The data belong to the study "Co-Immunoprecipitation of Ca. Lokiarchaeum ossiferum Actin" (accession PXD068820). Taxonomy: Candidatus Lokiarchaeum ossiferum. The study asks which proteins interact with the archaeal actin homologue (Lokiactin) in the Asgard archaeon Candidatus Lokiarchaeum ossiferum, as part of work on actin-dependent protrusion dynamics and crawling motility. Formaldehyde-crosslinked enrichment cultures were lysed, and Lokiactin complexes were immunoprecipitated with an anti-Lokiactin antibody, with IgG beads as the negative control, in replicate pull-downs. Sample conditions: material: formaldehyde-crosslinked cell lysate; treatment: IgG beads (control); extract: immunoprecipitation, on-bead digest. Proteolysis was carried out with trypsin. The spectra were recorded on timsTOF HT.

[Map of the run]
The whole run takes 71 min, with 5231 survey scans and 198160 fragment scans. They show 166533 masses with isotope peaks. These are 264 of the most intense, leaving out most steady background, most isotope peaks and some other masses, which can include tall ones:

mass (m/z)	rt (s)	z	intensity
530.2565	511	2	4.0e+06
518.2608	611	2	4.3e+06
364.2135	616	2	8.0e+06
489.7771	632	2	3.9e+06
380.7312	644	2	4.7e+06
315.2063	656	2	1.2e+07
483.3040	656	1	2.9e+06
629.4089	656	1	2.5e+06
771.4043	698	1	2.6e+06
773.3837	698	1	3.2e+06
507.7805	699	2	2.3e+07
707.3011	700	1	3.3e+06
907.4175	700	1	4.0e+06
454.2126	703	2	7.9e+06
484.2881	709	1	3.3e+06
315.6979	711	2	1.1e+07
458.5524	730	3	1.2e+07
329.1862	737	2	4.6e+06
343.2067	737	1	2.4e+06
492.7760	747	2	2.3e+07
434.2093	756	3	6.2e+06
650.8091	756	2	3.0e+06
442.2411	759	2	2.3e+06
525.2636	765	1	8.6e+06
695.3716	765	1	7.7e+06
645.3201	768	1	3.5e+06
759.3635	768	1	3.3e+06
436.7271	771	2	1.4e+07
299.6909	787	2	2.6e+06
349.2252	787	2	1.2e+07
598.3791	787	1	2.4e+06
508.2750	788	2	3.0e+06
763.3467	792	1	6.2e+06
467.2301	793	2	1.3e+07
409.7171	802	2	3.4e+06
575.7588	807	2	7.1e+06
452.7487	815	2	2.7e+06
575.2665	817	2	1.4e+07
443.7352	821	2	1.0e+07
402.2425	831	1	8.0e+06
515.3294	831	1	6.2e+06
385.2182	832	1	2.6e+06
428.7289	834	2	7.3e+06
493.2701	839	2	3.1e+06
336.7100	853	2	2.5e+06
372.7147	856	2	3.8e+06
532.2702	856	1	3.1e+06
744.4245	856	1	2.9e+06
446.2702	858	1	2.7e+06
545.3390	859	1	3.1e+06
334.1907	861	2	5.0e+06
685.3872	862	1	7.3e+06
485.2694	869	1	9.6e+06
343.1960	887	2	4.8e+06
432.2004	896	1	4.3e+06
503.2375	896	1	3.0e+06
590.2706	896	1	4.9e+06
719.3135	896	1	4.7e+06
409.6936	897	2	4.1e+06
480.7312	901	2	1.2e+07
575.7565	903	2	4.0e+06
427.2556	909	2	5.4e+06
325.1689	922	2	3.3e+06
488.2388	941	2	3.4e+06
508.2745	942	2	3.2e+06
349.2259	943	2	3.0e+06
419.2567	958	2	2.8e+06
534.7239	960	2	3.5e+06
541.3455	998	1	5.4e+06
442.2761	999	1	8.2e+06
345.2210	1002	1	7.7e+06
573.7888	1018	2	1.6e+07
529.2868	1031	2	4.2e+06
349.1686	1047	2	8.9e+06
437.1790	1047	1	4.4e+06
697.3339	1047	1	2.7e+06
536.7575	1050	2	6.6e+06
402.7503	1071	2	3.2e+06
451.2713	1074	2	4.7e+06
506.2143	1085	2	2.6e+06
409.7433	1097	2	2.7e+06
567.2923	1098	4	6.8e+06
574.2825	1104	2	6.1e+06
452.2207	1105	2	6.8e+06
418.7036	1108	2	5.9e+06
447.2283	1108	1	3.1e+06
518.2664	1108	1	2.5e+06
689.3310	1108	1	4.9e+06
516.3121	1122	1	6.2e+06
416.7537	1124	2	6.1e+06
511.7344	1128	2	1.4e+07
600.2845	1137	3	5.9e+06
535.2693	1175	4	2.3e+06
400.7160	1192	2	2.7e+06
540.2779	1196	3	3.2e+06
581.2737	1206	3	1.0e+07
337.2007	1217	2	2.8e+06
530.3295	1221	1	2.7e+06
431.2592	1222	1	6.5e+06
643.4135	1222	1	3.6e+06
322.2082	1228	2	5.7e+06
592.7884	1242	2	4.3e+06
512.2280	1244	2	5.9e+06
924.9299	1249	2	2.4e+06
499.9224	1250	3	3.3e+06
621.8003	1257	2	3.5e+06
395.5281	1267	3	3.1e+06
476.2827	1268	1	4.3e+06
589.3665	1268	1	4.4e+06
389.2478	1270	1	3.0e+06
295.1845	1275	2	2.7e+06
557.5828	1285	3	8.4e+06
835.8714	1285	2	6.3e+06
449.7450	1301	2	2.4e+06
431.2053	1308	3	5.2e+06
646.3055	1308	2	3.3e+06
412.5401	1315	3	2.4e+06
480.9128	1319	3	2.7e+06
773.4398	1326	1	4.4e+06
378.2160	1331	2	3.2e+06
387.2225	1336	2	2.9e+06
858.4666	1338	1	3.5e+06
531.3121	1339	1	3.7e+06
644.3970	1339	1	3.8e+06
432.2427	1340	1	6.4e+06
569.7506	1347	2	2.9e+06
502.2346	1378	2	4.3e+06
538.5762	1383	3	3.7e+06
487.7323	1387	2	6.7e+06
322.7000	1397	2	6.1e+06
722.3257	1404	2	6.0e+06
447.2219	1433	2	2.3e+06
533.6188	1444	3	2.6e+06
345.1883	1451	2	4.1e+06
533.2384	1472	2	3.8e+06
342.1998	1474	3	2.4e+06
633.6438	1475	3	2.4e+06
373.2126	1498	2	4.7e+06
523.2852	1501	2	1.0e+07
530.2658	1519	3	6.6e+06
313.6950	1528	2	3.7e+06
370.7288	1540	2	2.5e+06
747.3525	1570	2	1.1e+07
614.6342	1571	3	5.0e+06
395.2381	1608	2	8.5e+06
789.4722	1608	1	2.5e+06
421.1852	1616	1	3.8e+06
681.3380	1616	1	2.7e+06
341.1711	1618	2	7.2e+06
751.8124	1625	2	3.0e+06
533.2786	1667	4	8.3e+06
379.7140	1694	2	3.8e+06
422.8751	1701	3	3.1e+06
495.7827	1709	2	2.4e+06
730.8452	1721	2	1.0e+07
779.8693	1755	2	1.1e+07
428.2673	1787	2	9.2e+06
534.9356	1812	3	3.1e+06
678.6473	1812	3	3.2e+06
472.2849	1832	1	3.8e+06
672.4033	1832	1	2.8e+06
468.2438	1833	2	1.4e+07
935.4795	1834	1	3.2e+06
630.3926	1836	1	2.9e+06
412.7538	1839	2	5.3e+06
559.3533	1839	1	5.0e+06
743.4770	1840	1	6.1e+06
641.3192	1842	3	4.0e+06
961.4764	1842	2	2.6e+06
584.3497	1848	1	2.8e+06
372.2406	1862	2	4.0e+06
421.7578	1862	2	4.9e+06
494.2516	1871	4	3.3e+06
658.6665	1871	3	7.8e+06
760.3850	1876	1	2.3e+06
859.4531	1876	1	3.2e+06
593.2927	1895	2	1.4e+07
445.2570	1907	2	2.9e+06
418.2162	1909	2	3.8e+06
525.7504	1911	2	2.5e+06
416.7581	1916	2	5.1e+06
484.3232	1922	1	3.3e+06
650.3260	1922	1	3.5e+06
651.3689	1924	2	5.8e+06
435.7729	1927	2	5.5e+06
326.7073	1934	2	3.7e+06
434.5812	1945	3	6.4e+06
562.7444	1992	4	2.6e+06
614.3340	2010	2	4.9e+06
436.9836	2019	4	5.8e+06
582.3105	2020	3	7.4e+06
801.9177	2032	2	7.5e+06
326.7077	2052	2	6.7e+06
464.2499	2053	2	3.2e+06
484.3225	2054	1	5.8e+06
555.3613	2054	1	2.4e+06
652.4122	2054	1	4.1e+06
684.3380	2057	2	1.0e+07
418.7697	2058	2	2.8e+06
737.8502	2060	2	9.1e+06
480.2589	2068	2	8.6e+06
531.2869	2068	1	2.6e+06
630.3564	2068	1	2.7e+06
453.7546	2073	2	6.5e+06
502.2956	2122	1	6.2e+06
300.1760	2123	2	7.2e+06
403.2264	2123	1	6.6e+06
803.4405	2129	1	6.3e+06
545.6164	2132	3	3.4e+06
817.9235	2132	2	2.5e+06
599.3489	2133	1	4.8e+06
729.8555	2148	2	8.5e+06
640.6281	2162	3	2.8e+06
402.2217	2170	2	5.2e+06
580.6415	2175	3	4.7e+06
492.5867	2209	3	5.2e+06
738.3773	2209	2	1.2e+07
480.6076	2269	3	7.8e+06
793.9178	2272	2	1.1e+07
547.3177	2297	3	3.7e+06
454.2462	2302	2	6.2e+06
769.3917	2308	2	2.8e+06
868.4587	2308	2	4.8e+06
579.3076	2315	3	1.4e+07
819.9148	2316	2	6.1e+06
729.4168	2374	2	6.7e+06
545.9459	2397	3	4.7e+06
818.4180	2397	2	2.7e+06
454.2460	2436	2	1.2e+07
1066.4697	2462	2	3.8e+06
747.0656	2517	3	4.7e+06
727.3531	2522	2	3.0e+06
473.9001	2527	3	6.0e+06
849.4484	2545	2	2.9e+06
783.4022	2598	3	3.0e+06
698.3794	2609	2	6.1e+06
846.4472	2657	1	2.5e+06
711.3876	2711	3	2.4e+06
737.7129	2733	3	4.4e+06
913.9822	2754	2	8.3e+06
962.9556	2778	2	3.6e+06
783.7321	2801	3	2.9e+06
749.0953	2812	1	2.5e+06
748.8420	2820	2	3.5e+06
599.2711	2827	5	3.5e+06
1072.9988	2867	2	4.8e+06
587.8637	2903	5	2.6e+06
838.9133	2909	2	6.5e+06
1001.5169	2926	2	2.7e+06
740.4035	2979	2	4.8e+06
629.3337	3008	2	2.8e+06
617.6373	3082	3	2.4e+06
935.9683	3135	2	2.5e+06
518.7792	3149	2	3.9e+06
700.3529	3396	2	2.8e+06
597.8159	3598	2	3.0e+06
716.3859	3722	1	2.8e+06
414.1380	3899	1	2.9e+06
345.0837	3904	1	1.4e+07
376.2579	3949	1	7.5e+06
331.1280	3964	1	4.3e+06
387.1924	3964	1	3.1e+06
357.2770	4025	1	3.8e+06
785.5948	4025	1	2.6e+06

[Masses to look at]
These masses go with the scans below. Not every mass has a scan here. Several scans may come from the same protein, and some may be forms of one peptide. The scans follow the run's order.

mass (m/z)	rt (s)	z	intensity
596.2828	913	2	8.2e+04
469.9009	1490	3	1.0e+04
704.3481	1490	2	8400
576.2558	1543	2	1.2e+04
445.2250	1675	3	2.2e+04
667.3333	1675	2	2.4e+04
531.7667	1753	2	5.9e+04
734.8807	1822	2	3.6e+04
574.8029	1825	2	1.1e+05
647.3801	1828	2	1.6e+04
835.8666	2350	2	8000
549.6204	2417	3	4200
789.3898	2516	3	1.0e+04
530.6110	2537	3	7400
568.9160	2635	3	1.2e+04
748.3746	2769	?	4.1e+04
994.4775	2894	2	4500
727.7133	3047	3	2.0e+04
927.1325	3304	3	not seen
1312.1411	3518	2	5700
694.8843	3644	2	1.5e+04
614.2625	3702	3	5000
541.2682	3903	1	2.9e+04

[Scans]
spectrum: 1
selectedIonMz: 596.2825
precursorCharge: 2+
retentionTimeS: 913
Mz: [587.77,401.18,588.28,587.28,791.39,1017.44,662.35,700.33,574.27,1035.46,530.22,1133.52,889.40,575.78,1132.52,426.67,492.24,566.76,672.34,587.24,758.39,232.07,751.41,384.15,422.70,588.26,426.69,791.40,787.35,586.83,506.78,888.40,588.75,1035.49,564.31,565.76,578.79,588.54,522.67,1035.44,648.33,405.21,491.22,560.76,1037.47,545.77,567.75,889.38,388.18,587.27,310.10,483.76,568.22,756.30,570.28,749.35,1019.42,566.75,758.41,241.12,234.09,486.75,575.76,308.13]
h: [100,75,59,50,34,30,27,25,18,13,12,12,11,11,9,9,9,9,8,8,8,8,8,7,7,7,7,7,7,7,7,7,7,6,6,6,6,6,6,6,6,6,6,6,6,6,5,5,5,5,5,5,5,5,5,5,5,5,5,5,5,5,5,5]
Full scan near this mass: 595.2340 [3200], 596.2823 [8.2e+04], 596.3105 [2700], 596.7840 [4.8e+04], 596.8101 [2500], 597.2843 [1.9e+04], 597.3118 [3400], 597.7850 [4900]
Peak assignments:
m/z 405.21: y3
m/z 492.24: y4
m/z 662.35: y6
m/z 791.39: y7
m/z 1035.46: y9
m/z 401.18: b3
m/z 530.22: b4
m/z 587.24: b5
m/z 700.33: b6
m/z 787.35: b7
m/z 888.40: b8
m/z 1017.44: b9
m/z 388.18: y3-NH3
m/z 889.38: y8-NH3
m/z 384.15: b3-NH3
m/z 587.28: p-H2O 2+
m/z 587.77: p-NH3 2+
Best candidate: REDEGLSTER (0.99)
Source protein: Crotonobetainyl-CoA reductase (NEF87_003131, A0ABY6HW85)

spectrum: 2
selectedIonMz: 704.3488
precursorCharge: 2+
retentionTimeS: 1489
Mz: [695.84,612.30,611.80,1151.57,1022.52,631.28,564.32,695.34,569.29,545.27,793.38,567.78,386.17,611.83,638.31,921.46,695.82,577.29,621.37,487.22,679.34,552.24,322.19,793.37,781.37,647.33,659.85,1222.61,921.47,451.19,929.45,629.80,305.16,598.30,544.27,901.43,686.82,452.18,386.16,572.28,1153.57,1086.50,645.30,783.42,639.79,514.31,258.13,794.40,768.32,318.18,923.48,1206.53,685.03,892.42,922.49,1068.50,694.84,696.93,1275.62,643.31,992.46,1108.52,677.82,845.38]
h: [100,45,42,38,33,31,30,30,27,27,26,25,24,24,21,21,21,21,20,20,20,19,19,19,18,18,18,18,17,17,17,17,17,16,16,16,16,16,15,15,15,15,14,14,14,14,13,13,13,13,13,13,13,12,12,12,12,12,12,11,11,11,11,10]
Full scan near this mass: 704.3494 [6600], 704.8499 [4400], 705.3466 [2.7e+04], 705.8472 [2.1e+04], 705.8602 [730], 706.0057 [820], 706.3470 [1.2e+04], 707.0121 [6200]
Peak assignments:
m/z 322.19: y2
m/z 564.32: y4
m/z 679.34: y5
m/z 793.38: y6
m/z 921.47: y7
m/z 1022.52: y8
m/z 1151.57: y9
m/z 1222.61: y10
m/z 611.80: y10 2+
m/z 647.33: y11 2+
m/z 386.17: b4
m/z 487.22: b5
m/z 1086.50: b10
m/z 305.16: y2-NH3
m/z 567.78: y9-NH3 2+
m/z 1275.62: y11-H2O
m/z 638.31: y11-H2O 2+
m/z 1068.50: b10-H2O
m/z 695.34: p-H2O 2+
m/z 695.84: p-NH3 2+
m/z 612.30: y10 2+ M+1
Best candidate: NAAETKNDIEFR (0.99)
Source protein: Crotonobetainyl-CoA reductase (NEF87_003131, A0ABY6HW85)

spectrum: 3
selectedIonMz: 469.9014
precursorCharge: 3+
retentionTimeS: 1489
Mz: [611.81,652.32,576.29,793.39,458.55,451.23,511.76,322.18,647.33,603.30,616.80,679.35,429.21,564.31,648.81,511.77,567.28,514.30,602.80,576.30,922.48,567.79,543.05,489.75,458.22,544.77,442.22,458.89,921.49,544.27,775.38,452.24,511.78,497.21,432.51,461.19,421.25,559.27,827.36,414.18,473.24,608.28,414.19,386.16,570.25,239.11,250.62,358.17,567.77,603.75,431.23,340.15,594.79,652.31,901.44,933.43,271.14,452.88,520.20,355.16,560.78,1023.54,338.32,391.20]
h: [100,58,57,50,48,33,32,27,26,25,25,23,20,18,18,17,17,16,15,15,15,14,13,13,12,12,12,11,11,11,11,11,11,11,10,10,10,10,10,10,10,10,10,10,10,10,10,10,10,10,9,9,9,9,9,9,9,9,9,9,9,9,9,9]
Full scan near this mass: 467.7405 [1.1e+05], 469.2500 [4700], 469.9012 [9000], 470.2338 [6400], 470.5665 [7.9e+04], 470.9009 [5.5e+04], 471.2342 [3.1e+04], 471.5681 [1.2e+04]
The same neutral mass as scan 2, at another charge and at about the same time. The peaks in common include that scan's b4, y2, y4, y5, y6, y7, y10 2+ and y11 2+.
Peak assignments:
m/z 322.18: y2
m/z 451.23: y3
m/z 564.31: y4
m/z 679.35: y5
m/z 793.39: y6
m/z 921.49: y7
m/z 511.76: y8 2+
m/z 576.29: y9 2+
m/z 611.81: y10 2+
m/z 647.33: y11 2+
m/z 386.16: b4
m/z 775.38: y6-H2O
m/z 452.24: y7-H2O 2+
m/z 567.28: y9-H2O 2+
m/z 567.77: y9-NH3 2+
m/z 602.80: y10-H2O 2+
m/z 603.30: y10-NH3 2+
m/z 827.36: b8-NH3
m/z 414.18: b8-NH3 2+
m/z 608.28: b11-H2O 2+
m/z 358.17: a4
Best candidate: NAAETKNDIEFR (0.99)
Source protein: Crotonobetainyl-CoA reductase (NEF87_003131, A0ABY6HW85)

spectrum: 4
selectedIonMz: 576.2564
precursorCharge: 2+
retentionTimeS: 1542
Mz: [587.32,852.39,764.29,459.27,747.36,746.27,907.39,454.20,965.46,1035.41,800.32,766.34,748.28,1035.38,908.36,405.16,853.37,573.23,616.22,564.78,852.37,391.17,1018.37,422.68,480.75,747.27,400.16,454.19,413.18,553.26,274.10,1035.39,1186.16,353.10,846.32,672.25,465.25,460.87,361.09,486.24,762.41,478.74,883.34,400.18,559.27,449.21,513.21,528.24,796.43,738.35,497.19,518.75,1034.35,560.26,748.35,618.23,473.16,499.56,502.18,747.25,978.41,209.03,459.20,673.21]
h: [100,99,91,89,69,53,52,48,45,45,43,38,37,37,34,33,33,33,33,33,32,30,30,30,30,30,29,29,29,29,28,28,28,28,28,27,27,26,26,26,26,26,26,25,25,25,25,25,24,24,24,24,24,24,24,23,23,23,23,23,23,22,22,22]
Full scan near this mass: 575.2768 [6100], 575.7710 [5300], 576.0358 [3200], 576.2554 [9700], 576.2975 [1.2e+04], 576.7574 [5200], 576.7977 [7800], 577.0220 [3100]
Peak assignments:
m/z 459.27: y5
m/z 587.32: y7
m/z 747.36: y8
m/z 907.39: y9
m/z 454.20: y9 2+
m/z 405.16: b3
Best candidate: LMC[+57.0215]C[+57.0215]GAGGGLR (0.75); something unlisted (0.25)
Source protein: Cysteine-rich domain-containing protein (NEF87_000189, A0ABY6HN32), if the peptide is right

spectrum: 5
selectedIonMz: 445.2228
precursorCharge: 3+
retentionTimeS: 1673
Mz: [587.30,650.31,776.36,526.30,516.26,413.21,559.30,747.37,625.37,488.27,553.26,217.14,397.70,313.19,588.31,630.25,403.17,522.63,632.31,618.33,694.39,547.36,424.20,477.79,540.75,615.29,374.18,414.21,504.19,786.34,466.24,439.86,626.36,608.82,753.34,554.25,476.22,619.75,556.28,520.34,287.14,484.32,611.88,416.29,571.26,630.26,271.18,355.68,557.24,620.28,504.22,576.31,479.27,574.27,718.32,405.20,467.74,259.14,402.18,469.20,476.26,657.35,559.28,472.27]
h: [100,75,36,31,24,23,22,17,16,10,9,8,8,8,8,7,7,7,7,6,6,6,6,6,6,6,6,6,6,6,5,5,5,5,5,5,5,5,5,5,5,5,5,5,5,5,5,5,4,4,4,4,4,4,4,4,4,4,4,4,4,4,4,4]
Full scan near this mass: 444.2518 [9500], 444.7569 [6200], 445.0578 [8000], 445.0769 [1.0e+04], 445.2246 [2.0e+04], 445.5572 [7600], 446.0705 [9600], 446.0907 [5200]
Peak assignments:
m/z 553.26: y5
m/z 650.31: y6
m/z 747.37: y7
m/z 374.18: y7 2+
m/z 466.24: y9 2+
m/z 403.17: b3
m/z 516.26: b4
m/z 587.30: b5
m/z 632.31: y6-H2O
m/z 488.27: a4
m/z 559.30: a5
m/z 472.27: internal-RMIA
Best candidate: DRMIAPPGEGYK (0.90)
Source protein: Crotonobetainyl-CoA reductase (NEF87_003131, A0ABY6HW85)

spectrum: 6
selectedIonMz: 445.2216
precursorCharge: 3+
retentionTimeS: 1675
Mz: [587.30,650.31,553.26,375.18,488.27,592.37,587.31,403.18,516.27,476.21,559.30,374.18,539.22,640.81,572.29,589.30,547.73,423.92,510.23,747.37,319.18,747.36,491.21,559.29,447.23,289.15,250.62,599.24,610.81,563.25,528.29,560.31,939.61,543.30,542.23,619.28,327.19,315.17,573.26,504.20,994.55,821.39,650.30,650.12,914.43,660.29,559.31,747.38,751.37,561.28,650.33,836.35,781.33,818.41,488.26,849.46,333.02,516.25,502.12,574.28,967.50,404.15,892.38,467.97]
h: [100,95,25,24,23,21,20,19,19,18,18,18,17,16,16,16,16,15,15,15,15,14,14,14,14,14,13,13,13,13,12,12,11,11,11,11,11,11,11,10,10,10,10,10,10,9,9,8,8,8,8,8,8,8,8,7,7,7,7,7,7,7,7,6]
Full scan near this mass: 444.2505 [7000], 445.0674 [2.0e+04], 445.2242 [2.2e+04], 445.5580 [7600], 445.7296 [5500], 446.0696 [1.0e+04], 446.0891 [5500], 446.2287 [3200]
Same precursor as scan 5 and at about the same time. Shared peaks include that scan's b3, b4, b5, y5, y6, y7 and y7 2+.
Peak assignments:
m/z 553.26: y5
m/z 650.31: y6
m/z 747.37: y7
m/z 374.18: y7 2+
m/z 818.41: y8
m/z 403.18: b3
m/z 516.25: b4
m/z 587.30: b5
m/z 821.39: b8-NH3
m/z 375.18: a3
m/z 488.26: a4
m/z 559.30: a5
Best candidate: DRMIAPPGEGYK (0.90)
Source protein: Crotonobetainyl-CoA reductase (NEF87_003131, A0ABY6HW85)

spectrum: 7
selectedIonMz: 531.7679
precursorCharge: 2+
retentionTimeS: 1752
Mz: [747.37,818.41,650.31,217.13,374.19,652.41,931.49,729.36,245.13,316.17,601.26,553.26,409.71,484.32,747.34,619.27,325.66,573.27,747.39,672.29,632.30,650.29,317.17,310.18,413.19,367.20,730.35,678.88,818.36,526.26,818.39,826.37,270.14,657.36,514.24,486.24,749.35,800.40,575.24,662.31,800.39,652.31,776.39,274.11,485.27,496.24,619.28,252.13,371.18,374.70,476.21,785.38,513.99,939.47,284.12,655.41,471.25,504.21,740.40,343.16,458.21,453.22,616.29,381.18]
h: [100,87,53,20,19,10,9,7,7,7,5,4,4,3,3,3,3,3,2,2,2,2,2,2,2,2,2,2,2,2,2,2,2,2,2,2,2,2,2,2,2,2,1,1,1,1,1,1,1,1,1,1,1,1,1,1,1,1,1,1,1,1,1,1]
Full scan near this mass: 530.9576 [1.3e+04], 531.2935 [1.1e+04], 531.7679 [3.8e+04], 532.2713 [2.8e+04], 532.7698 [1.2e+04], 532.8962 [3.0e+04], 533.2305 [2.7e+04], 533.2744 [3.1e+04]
Relative to scan 6, the neutral mass is about 271.12 Da lighter. The peaks in common include scan 6's y5, y6, y7, y7 2+ and y8. Shifted by that mass: scan 6's b4 to 245.13 (b2 here), b5 to 316.17 (b3 here).
Peak assignments:
m/z 310.18: y2
m/z 367.20: y3
m/z 496.24: y4
m/z 553.26: y5
m/z 650.31: y6
m/z 325.66: y6 2+
m/z 747.37: y7
m/z 374.19: y7 2+
m/z 818.41: y8
m/z 409.71: y8 2+
m/z 931.49: y9
m/z 245.13: b2
m/z 316.17: b3
m/z 632.30: y6-H2O
m/z 729.36: y7-H2O
m/z 730.35: y7-NH3
m/z 800.39: y8-H2O
m/z 217.13: a2
m/z 381.18: internal-PPGE
m/z 504.21: internal-PGEGY
m/z 601.26: internal-PPGEGY
Best candidate: MIAPPGEGYK (0.99)
Source protein: Crotonobetainyl-CoA reductase (NEF87_003131, A0ABY6HW85)

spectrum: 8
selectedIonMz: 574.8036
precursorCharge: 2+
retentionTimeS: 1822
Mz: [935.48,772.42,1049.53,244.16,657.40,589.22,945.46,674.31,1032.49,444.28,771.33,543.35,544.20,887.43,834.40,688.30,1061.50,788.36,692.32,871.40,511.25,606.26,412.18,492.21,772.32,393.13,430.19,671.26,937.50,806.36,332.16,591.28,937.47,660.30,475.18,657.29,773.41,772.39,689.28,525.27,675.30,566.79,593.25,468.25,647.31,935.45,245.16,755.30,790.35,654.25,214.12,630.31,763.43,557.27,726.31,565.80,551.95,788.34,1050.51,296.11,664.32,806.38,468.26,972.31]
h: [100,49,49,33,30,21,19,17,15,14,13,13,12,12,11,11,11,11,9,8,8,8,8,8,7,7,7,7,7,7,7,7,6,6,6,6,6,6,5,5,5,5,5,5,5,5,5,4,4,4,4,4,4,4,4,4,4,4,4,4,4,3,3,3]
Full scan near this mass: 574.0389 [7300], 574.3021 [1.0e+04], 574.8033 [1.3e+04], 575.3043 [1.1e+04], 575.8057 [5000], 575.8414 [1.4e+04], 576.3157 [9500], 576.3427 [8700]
Peak assignments:
m/z 244.16: y2
m/z 444.28: y4
m/z 543.35: y5
m/z 657.40: y6
m/z 772.42: y7
m/z 935.48: y8
m/z 468.25: y8 2+
m/z 1049.53: y9
m/z 525.27: y9 2+
m/z 214.12: b2
m/z 492.21: b4
m/z 606.26: b5
m/z 806.36: b7
m/z 1032.49: y9-NH3
m/z 475.18: b4-NH3
m/z 589.22: b5-NH3
m/z 688.30: b6-NH3
m/z 788.36: b7-H2O
m/z 887.43: b8-H2O
m/z 565.80: p-H2O 2+
m/z 430.19: internal-DNVT
Best candidate: VNYDNVTVPK (0.99)
Source protein: Crotonobetainyl-CoA reductase (NEF87_003131, A0ABY6HW85)

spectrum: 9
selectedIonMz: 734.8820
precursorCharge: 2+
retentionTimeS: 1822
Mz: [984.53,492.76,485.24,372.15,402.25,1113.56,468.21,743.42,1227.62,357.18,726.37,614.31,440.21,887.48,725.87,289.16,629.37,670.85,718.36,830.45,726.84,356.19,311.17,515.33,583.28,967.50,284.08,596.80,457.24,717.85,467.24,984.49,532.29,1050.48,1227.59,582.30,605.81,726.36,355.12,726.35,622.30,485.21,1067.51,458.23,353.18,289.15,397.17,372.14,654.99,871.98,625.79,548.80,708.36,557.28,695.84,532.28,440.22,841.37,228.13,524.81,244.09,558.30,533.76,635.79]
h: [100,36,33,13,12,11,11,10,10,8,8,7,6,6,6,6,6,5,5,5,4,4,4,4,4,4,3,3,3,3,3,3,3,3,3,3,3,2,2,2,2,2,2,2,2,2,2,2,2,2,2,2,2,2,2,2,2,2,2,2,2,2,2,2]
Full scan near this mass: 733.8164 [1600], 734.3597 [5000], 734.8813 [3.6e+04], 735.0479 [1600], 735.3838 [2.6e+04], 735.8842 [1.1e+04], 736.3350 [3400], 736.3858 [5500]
Peak assignments:
m/z 289.16: y2
m/z 402.25: y3
m/z 515.33: y4
m/z 629.37: y5
m/z 743.42: y6
m/z 830.45: y7
m/z 887.48: y8
m/z 984.53: y9
m/z 492.76: y9 2+
m/z 1113.56: y10
m/z 557.28: y10 2+
m/z 1227.62: y11
m/z 614.31: y11 2+
m/z 670.85: y12 2+
m/z 356.19: b4
m/z 485.24: b5
m/z 582.30: b6
m/z 726.35: b8
m/z 1067.51: b11
m/z 967.50: y9-NH3
m/z 605.81: y11-NH3 2+
m/z 468.21: b5-NH3
m/z 1050.48: b11-NH3
m/z 457.24: a5
m/z 725.87: p-H2O 2+
m/z 726.37: p-NH3 2+
m/z 228.13: internal-IN
m/z 357.18: internal-INE
m/z 583.28: internal-PGSNNI
Best candidate: GAINEPGSNNIINR (0.99)
Source protein: Crotonobetainyl-CoA reductase (NEF87_003131, A0ABY6HW85)

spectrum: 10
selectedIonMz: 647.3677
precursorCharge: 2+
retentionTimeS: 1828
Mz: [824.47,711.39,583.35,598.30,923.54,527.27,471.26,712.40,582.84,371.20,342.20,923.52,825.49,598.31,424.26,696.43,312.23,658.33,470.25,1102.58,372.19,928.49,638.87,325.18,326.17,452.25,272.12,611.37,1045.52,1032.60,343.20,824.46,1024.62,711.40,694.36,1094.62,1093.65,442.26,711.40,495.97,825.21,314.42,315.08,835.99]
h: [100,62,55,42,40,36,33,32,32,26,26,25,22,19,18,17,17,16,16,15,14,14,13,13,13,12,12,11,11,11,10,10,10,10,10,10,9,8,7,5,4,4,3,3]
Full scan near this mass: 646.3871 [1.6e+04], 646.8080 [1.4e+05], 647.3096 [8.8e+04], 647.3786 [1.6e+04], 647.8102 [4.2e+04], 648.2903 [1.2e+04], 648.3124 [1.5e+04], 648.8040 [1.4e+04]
Peak assignments:
m/z 527.27: y4
m/z 598.31: y5
m/z 711.39: y6
m/z 824.47: y7
m/z 923.54: y8
m/z 1093.65: y10
m/z 582.84: y11 2+
m/z 272.12: b3
m/z 371.20: b4
m/z 470.25: b5
m/z 583.35: b6
m/z 696.43: b7
m/z 1032.60: b10
m/z 694.36: y6-NH3
m/z 452.25: b5-H2O
m/z 1102.58: b11-NH3
m/z 343.20: a4
m/z 442.26: a5
m/z 638.87: p-NH3 2+
m/z 312.23: internal-VVL
Best candidate: EAAVVLIAHQSR (0.99)
Source protein: Phosphoglycerate kinase (NEF87_004365, A0ABY6HXD5)

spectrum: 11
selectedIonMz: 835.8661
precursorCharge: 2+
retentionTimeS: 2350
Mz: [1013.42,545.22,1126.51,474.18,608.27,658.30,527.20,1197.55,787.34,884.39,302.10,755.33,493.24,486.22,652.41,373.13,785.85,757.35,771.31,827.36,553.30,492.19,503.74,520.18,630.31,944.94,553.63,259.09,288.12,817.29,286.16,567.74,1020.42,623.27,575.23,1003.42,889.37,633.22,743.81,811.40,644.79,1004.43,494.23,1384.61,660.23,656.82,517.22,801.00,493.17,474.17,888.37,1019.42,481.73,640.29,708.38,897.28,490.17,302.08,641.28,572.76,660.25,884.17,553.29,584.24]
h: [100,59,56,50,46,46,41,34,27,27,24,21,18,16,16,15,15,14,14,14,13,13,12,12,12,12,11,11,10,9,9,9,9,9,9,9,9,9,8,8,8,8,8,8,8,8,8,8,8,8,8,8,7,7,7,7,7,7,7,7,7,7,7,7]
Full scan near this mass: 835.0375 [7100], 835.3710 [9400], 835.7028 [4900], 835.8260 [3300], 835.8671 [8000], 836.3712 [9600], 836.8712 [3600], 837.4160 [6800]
Peak assignments:
m/z 494.23: y4
m/z 608.27: y5
m/z 755.33: y6
m/z 884.39: y7
m/z 1013.42: y8
m/z 1126.51: y9
m/z 1197.55: y10
m/z 288.12: b3
m/z 474.18: b5
m/z 545.22: b6
m/z 658.30: b7
m/z 787.34: b8
m/z 527.20: b6-H2O
m/z 640.29: b7-H2O
m/z 517.22: a6
m/z 630.31: a7
m/z 827.36: p-NH3 2+
m/z 302.10: internal-DGE
Best candidate: TADGEAIEEFNMESK (0.99)
Source protein: MFS transporter (NEF87_002923, A0ABY6HTF8)

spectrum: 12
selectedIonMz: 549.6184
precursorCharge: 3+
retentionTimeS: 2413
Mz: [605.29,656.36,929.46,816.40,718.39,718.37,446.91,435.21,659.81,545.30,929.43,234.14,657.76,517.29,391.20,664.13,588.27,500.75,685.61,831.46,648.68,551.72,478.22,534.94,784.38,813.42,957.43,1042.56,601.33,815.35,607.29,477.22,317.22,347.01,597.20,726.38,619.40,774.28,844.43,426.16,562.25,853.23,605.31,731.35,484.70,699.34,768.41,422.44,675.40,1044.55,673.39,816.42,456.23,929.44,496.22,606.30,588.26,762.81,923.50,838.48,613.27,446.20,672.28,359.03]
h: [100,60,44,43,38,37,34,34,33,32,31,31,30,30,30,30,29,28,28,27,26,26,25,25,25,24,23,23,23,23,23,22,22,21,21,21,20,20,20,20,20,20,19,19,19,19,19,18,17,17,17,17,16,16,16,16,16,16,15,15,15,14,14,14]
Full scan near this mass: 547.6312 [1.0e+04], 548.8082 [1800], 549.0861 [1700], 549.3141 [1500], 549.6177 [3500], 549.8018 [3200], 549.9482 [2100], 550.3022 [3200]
Peak assignments:
m/z 477.22: y5
m/z 605.29: y6
m/z 718.37: y7
m/z 831.46: y8
m/z 656.36: b6
m/z 816.40: b7
m/z 929.46: b8
m/z 1042.56: b9
m/z 588.26: y6-NH3
m/z 456.23: b8-H2O 2+
m/z 605.31: b11-H2O 2+
Best candidate: KGELDIC[+57.0215]IIQGSEGK (0.90)
Source protein: Roadblock/LAMTOR2 domain-containing protein (NEF87_001506, A0ABY6HNX0)

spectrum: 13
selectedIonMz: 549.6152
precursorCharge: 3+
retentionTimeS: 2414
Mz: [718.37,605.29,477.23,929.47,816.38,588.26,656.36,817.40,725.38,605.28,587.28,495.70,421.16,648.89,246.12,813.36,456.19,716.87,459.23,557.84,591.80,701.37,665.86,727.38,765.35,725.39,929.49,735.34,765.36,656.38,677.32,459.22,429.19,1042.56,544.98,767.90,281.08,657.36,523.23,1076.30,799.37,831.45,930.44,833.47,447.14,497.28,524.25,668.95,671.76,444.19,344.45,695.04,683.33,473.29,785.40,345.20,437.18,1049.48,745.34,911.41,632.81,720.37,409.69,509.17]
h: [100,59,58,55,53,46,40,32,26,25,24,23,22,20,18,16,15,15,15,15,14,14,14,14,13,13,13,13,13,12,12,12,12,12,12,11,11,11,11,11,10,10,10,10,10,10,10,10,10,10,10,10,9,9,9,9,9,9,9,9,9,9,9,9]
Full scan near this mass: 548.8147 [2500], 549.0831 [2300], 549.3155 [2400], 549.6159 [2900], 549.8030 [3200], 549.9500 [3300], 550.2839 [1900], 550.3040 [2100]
Same precursor as scan 12 and at about the same time. Shared peaks include that scan's b6, b7, b8, b9, y5, y6, y7 and y8.
Peak assignments:
m/z 477.23: y5
m/z 605.29: y6
m/z 718.37: y7
m/z 831.45: y8
m/z 656.36: b6
m/z 816.38: b7
m/z 929.47: b8
m/z 1042.56: b9
m/z 459.22: y5-H2O
m/z 587.28: y6-H2O
m/z 588.26: y6-NH3
m/z 799.37: b7-NH3
Best candidate: KGELDIC[+57.0215]IIQGSEGK (0.90)
Source protein: Roadblock/LAMTOR2 domain-containing protein (NEF87_001506, A0ABY6HNX0)

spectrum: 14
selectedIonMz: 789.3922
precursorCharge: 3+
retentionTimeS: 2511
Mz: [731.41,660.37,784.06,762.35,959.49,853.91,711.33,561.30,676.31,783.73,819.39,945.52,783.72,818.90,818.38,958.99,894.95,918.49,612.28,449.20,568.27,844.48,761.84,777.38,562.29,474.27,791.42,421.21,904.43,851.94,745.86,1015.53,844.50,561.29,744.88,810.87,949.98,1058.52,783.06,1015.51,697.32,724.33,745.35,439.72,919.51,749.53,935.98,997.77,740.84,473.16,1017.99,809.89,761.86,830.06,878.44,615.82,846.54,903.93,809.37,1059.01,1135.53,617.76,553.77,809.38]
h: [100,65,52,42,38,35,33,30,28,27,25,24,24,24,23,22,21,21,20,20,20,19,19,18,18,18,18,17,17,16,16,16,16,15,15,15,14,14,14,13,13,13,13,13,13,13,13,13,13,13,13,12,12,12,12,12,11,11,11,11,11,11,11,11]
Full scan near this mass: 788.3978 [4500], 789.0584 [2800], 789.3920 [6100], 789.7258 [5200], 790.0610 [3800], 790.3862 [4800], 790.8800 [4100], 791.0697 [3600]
Peak assignments:
m/z 474.27: y5
m/z 561.30: y6
m/z 660.37: y7
m/z 731.41: y8
m/z 844.48: y9
m/z 945.52: y10
m/z 744.88: y15 2+
m/z 1058.52: y21 2+
m/z 878.44: b8
m/z 439.72: b8 2+
m/z 553.77: b10 2+
m/z 711.33: b13 2+
m/z 761.84: b14 2+
m/z 818.38: b15 2+
m/z 853.91: b16 2+
m/z 1017.99: b20 2+
m/z 809.38: b15-H2O 2+
m/z 809.89: b15-NH3 2+
m/z 783.72: p-NH3 3+
m/z 784.06: p-NH3 3+ M+1
Best candidate: IHKGETPDPMDEATLAVSAAQGK (0.90)
Source protein: Crotonobetainyl-CoA reductase (NEF87_003131, A0ABY6HW85)

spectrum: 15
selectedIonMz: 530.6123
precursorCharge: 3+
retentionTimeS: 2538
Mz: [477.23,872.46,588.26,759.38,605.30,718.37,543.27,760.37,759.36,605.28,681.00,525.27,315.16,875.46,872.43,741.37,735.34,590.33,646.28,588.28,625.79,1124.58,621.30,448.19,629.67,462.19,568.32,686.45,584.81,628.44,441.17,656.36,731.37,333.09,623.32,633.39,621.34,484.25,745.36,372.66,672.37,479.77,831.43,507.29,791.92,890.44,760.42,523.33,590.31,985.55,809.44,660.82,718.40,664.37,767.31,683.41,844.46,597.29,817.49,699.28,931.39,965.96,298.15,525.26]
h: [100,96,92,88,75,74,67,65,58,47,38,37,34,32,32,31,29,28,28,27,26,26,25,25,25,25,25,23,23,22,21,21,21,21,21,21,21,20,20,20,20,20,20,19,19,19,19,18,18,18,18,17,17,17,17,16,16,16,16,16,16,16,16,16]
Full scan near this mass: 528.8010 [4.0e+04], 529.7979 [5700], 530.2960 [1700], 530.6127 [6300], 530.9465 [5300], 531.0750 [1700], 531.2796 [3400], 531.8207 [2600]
Relative to scan 13, the neutral mass is about 57.01 Da lighter. The peaks in common include scan 13's b6, y5, y6 and y7. Shifted by that mass: that scan's b7 to 759.36, b8 to 872.46, b9 to 985.55.
Peak assignments:
m/z 477.23: y5
m/z 605.28: y6
m/z 718.37: y7
m/z 731.37: y14 2+
m/z 315.16: b3
m/z 543.27: b5
m/z 656.36: b6
m/z 759.36: b7
m/z 872.46: b8
m/z 985.55: b9
m/z 588.26: y6-NH3
m/z 525.27: b5-H2O
m/z 741.37: b7-H2O
m/z 844.46: a8
Best candidate: KGELDICIIQGSEGK (0.99)
Source protein: Roadblock/LAMTOR2 domain-containing protein (NEF87_001506, A0ABY6HNX0)

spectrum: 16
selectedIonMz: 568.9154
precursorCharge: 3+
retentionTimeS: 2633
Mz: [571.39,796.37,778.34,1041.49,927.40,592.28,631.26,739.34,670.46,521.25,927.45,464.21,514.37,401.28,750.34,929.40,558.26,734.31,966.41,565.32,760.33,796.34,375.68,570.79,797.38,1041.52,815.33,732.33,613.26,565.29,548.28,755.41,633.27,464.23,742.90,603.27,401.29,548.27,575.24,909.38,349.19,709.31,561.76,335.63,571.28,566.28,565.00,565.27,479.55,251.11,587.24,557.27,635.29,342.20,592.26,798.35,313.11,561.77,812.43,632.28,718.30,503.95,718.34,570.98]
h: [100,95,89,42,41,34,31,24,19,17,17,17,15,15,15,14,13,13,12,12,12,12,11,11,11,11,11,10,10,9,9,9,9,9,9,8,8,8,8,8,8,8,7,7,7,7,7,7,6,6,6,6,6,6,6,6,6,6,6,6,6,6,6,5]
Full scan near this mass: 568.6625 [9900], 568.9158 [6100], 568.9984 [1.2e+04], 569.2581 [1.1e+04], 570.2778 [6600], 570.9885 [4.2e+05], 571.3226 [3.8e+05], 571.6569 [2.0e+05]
Peak assignments:
m/z 349.19: y3
m/z 464.21: y4
m/z 592.28: y5
m/z 739.34: y6
m/z 796.37: y7
m/z 927.40: y8
m/z 631.26: b5
m/z 778.34: b6
m/z 909.38: b7
m/z 966.41: b8
m/z 575.24: y5-NH3
m/z 613.26: b5-H2O
m/z 760.33: b6-H2O
m/z 603.27: a5
m/z 750.34: a6
Best candidate: EERDTFMGFQDVCK (0.99)
Source protein: Crotonobetainyl-CoA reductase (NEF87_003131, A0ABY6HW85)

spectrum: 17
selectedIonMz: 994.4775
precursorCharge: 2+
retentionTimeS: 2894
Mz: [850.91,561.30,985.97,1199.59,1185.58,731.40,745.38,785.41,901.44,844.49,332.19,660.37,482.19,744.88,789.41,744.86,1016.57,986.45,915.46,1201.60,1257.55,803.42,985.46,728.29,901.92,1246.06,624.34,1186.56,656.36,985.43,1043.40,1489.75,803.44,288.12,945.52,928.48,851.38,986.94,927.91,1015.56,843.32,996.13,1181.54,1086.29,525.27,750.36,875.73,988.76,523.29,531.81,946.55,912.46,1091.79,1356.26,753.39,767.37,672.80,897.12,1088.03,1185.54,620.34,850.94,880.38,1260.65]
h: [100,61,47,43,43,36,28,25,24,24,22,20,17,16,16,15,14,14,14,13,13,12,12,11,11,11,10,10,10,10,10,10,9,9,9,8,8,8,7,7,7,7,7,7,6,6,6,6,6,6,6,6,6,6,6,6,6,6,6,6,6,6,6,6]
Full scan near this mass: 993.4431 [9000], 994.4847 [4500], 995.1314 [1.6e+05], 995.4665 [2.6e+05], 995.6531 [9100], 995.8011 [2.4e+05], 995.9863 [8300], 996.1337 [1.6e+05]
Against scan 14, the neutral mass is about 378.21 Da lighter. Shared peaks include scan 14's y6, y7, y8, y9, y10 and y15 2+.
Peak assignments:
m/z 332.19: y3
m/z 561.30: y6
m/z 660.37: y7
m/z 731.40: y8
m/z 844.49: y9
m/z 945.52: y10
m/z 1016.57: y11
m/z 1260.65: y13
m/z 744.88: y15 2+
m/z 850.91: y17 2+
m/z 901.44: y18 2+
m/z 288.12: b3
m/z 728.29: b7
m/z 843.32: b8
m/z 1043.40: b10
m/z 1257.55: b12
m/z 482.19: b5-H2O
m/z 985.46: p-H2O 2+
m/z 985.97: p-NH3 2+
m/z 745.38: y15 2+ M+1
Best candidate: GETPDPMDEATLAVSAAQGK (0.99)
Source protein: Crotonobetainyl-CoA reductase (NEF87_003131, A0ABY6HW85)

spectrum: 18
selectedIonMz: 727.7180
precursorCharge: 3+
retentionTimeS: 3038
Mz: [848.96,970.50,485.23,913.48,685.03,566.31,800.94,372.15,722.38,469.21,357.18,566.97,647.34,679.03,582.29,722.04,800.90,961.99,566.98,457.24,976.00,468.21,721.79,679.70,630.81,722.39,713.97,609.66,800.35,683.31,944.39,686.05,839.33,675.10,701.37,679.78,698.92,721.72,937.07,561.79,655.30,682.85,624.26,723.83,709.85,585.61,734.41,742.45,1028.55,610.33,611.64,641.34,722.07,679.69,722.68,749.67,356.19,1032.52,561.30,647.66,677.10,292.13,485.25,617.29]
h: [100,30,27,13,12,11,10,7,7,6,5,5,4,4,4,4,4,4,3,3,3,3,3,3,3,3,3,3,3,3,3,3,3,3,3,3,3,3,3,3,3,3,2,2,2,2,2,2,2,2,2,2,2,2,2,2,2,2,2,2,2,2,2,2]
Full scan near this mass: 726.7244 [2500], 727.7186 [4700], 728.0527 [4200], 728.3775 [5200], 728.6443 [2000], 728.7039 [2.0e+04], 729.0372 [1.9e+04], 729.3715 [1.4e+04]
Against scan 9, the neutral mass is about 712.38 Da heavier. Shared peaks include scan 9's b4, b5 and b6. Shifted by that mass, divided by the ion's charge: scan 9's y9 2+ to 848.96 (y15 2+ here), y10 2+ to 913.48 (y16 2+ here), y11 2+ to 970.50 (y17 2+ here).
Peak assignments:
m/z 848.96: y15 2+
m/z 913.48: y16 2+
m/z 970.50: y17 2+
m/z 647.34: y17 3+
m/z 685.03: y18 3+
m/z 356.19: b4
m/z 485.23: b5
m/z 582.29: b6
m/z 961.99: y17-NH3 2+
m/z 468.21: b5-NH3
m/z 457.24: a5
m/z 722.04: p-NH3 3+
m/z 357.18: internal-INE
m/z 722.38: p-NH3 3+ M+1
Best candidate: GAINEPGSNNIINRLENLSR (0.60); something unlisted (0.40)
Source protein: Crotonobetainyl-CoA reductase (NEF87_003131, A0ABY6HW85), if the peptide is right

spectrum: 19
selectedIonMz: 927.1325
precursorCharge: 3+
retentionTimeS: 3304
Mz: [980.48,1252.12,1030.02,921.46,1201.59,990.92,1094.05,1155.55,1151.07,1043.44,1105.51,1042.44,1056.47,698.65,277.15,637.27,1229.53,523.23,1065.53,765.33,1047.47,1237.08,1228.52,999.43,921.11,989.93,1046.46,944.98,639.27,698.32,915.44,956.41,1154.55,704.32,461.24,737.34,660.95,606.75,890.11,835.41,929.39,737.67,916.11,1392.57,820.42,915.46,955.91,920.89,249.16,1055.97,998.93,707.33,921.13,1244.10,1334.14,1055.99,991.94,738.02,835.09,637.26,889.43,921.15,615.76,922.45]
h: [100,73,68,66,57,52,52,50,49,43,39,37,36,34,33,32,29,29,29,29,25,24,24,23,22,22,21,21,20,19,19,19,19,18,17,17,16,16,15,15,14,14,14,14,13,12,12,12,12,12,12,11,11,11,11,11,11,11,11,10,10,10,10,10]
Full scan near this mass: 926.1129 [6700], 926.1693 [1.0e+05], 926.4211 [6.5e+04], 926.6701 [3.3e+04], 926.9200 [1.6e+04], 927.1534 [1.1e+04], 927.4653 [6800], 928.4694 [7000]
Peak assignments:
m/z 980.48: y17 2+
m/z 1030.02: y18 2+
m/z 1065.53: y19 2+
m/z 1094.05: y20 2+
m/z 1151.07: y21 2+
m/z 1201.59: y22 2+
m/z 1252.12: y23 2+
m/z 889.43: y24 3+
m/z 277.15: b2
m/z 820.42: b8
m/z 461.24: b4-H2O
m/z 704.32: b7-NH3
m/z 249.16: a2
m/z 921.13: p-H2O 3+
Best candidate: IYTTNGAVADYFSTYGVLDVSNPRR (0.90)
Source protein: Crotonobetainyl-CoA reductase (NEF87_003131, A0ABY6HW85)

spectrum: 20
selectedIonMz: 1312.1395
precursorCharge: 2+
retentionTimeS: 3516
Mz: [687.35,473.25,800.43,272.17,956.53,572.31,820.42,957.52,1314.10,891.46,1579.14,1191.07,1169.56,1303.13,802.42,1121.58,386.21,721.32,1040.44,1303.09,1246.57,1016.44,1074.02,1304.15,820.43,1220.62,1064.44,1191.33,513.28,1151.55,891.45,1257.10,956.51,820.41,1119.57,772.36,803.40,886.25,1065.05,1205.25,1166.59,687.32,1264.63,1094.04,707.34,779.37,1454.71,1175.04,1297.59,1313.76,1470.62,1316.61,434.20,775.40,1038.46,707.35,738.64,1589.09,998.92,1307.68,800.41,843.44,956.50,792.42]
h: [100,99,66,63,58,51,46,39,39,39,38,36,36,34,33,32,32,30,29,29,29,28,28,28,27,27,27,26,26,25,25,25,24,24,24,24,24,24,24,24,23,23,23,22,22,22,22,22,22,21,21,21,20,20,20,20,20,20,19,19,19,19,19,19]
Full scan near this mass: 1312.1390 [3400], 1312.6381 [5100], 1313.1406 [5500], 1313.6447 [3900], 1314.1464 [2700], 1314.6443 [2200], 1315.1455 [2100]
Peak assignments:
m/z 272.17: y2
m/z 386.21: y3
m/z 473.25: y4
m/z 572.31: y5
m/z 687.35: y6
m/z 800.43: y7
m/z 956.51: y9
m/z 1119.57: y10
m/z 1220.62: y11
m/z 1307.68: y12
m/z 1454.71: y13
m/z 820.42: b8
m/z 891.46: b9
m/z 1169.56: b11
m/z 1316.61: b12
m/z 800.41: y14-H2O 2+
m/z 1246.57: y23-H2O 2+
m/z 802.42: b8-H2O
m/z 803.40: b8-NH3
m/z 1151.55: b11-H2O
m/z 792.42: a8
m/z 1303.13: p-H2O 2+
Best candidate: IYTTNGAVADYFSTYGVLDVSNPR (0.99)
Source protein: Crotonobetainyl-CoA reductase (NEF87_003131, A0ABY6HW85)

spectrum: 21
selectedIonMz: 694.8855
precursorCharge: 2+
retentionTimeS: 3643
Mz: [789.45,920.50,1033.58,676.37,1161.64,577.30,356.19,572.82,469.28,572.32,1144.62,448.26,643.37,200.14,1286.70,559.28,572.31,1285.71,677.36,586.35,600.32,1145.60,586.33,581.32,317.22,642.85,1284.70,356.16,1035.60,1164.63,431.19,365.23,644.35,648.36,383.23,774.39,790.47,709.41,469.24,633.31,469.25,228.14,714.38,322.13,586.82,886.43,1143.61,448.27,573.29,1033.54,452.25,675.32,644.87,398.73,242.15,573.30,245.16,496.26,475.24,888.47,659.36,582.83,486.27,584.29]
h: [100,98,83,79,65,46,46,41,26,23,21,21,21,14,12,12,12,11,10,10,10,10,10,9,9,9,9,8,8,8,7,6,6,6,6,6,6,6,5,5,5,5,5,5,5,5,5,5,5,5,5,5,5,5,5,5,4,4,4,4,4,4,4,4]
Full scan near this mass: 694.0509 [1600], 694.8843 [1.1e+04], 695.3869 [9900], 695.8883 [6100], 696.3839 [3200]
Peak assignments:
m/z 317.22: y3
m/z 448.26: y4
m/z 577.30: y5
m/z 676.37: y6
m/z 789.45: y7
m/z 920.50: y8
m/z 1033.58: y9
m/z 1161.64: y10
m/z 581.32: y10 2+
m/z 228.14: b2
m/z 356.19: b3
m/z 469.28: b4
m/z 600.32: b5
m/z 559.28: y5-H2O
m/z 1143.61: y10-H2O
m/z 1144.62: y10-NH3
m/z 572.31: y10-H2O 2+
m/z 452.25: b4-NH3
m/z 200.14: a2
m/z 572.32: a5
m/z 242.15: internal-IQ
m/z 486.27: internal-IQLM
Best candidate: NIQLMIVEMGLK (0.99)
Source protein: Crotonobetainyl-CoA reductase (NEF87_003131, A0ABY6HW85)

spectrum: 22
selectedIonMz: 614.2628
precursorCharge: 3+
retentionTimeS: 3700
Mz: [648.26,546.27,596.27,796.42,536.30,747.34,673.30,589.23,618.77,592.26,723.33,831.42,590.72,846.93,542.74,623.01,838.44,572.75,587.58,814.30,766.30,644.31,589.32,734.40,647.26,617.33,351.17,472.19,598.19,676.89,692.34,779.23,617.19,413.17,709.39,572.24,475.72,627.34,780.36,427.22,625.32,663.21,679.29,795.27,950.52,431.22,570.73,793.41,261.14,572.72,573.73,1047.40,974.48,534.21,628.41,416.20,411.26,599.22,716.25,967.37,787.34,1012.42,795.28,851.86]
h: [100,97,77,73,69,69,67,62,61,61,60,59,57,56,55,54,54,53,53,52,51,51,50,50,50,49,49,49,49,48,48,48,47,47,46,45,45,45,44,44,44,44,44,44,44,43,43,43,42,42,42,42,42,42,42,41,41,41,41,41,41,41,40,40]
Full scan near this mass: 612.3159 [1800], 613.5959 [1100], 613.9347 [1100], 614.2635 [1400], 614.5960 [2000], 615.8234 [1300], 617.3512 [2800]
Peak assignments: -
Best candidate: unidentified

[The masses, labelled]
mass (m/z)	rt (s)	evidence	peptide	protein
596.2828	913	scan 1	REDEGLSTER	Crotonobetainyl-CoA reductase (A0ABY6HW85)
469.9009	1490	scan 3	NAAETKNDIEFR	Crotonobetainyl-CoA reductase (A0ABY6HW85)
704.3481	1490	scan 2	NAAETKNDIEFR	Crotonobetainyl-CoA reductase (A0ABY6HW85)
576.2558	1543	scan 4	LMC[+57.0215]C[+57.0215]GAGGGLR (uncertain)	Cysteine-rich domain-containing protein (A0ABY6HN32), if the peptide is right
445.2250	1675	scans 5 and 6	DRMIAPPGEGYK	Crotonobetainyl-CoA reductase (A0ABY6HW85)
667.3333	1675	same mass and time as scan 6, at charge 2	DRMIAPPGEGYK	Crotonobetainyl-CoA reductase (A0ABY6HW85)
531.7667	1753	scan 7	MIAPPGEGYK	Crotonobetainyl-CoA reductase (A0ABY6HW85)
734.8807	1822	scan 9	GAINEPGSNNIINR	Crotonobetainyl-CoA reductase (A0ABY6HW85)
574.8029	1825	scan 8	VNYDNVTVPK	Crotonobetainyl-CoA reductase (A0ABY6HW85)
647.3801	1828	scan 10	EAAVVLIAHQSR	Phosphoglycerate kinase (A0ABY6HXD5)
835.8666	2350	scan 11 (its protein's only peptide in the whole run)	TADGEAIEEFNMESK	MFS transporter (A0ABY6HTF8) (rests on one peptide)
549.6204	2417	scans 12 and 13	KGELDIC[+57.0215]IIQGSEGK	Roadblock/LAMTOR2 domain-containing protein (A0ABY6HNX0)
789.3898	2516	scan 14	IHKGETPDPMDEATLAVSAAQGK	Crotonobetainyl-CoA reductase (A0ABY6HW85)
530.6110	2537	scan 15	KGELDICIIQGSEGK	Roadblock/LAMTOR2 domain-containing protein (A0ABY6HNX0)
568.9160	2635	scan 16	EERDTFMGFQDVCK	Crotonobetainyl-CoA reductase (A0ABY6HW85)
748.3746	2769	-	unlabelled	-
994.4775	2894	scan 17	GETPDPMDEATLAVSAAQGK	Crotonobetainyl-CoA reductase (A0ABY6HW85)
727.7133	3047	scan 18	GAINEPGSNNIINRLENLSR (uncertain)	Crotonobetainyl-CoA reductase (A0ABY6HW85), if the peptide is right
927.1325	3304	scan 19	IYTTNGAVADYFSTYGVLDVSNPRR	Crotonobetainyl-CoA reductase (A0ABY6HW85)
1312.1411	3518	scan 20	IYTTNGAVADYFSTYGVLDVSNPR	Crotonobetainyl-CoA reductase (A0ABY6HW85)
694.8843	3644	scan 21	NIQLMIVEMGLK	Crotonobetainyl-CoA reductase (A0ABY6HW85)
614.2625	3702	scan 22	unlabelled	-
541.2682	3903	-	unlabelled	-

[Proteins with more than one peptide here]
- Scans 1, 2, 3, 5, 6, 7, 8, 9, 14, 16, 17, 19, 20 and 21: 12 peptides of Crotonobetainyl-CoA reductase (NEF87_003131, A0ABY6HW85). These scans cover residues 43-56, 184-208, 217-226, 240-261, 342-364, 386-399, 415-426 and 487-498 of its 521 residues. Scan 18 may belong here too.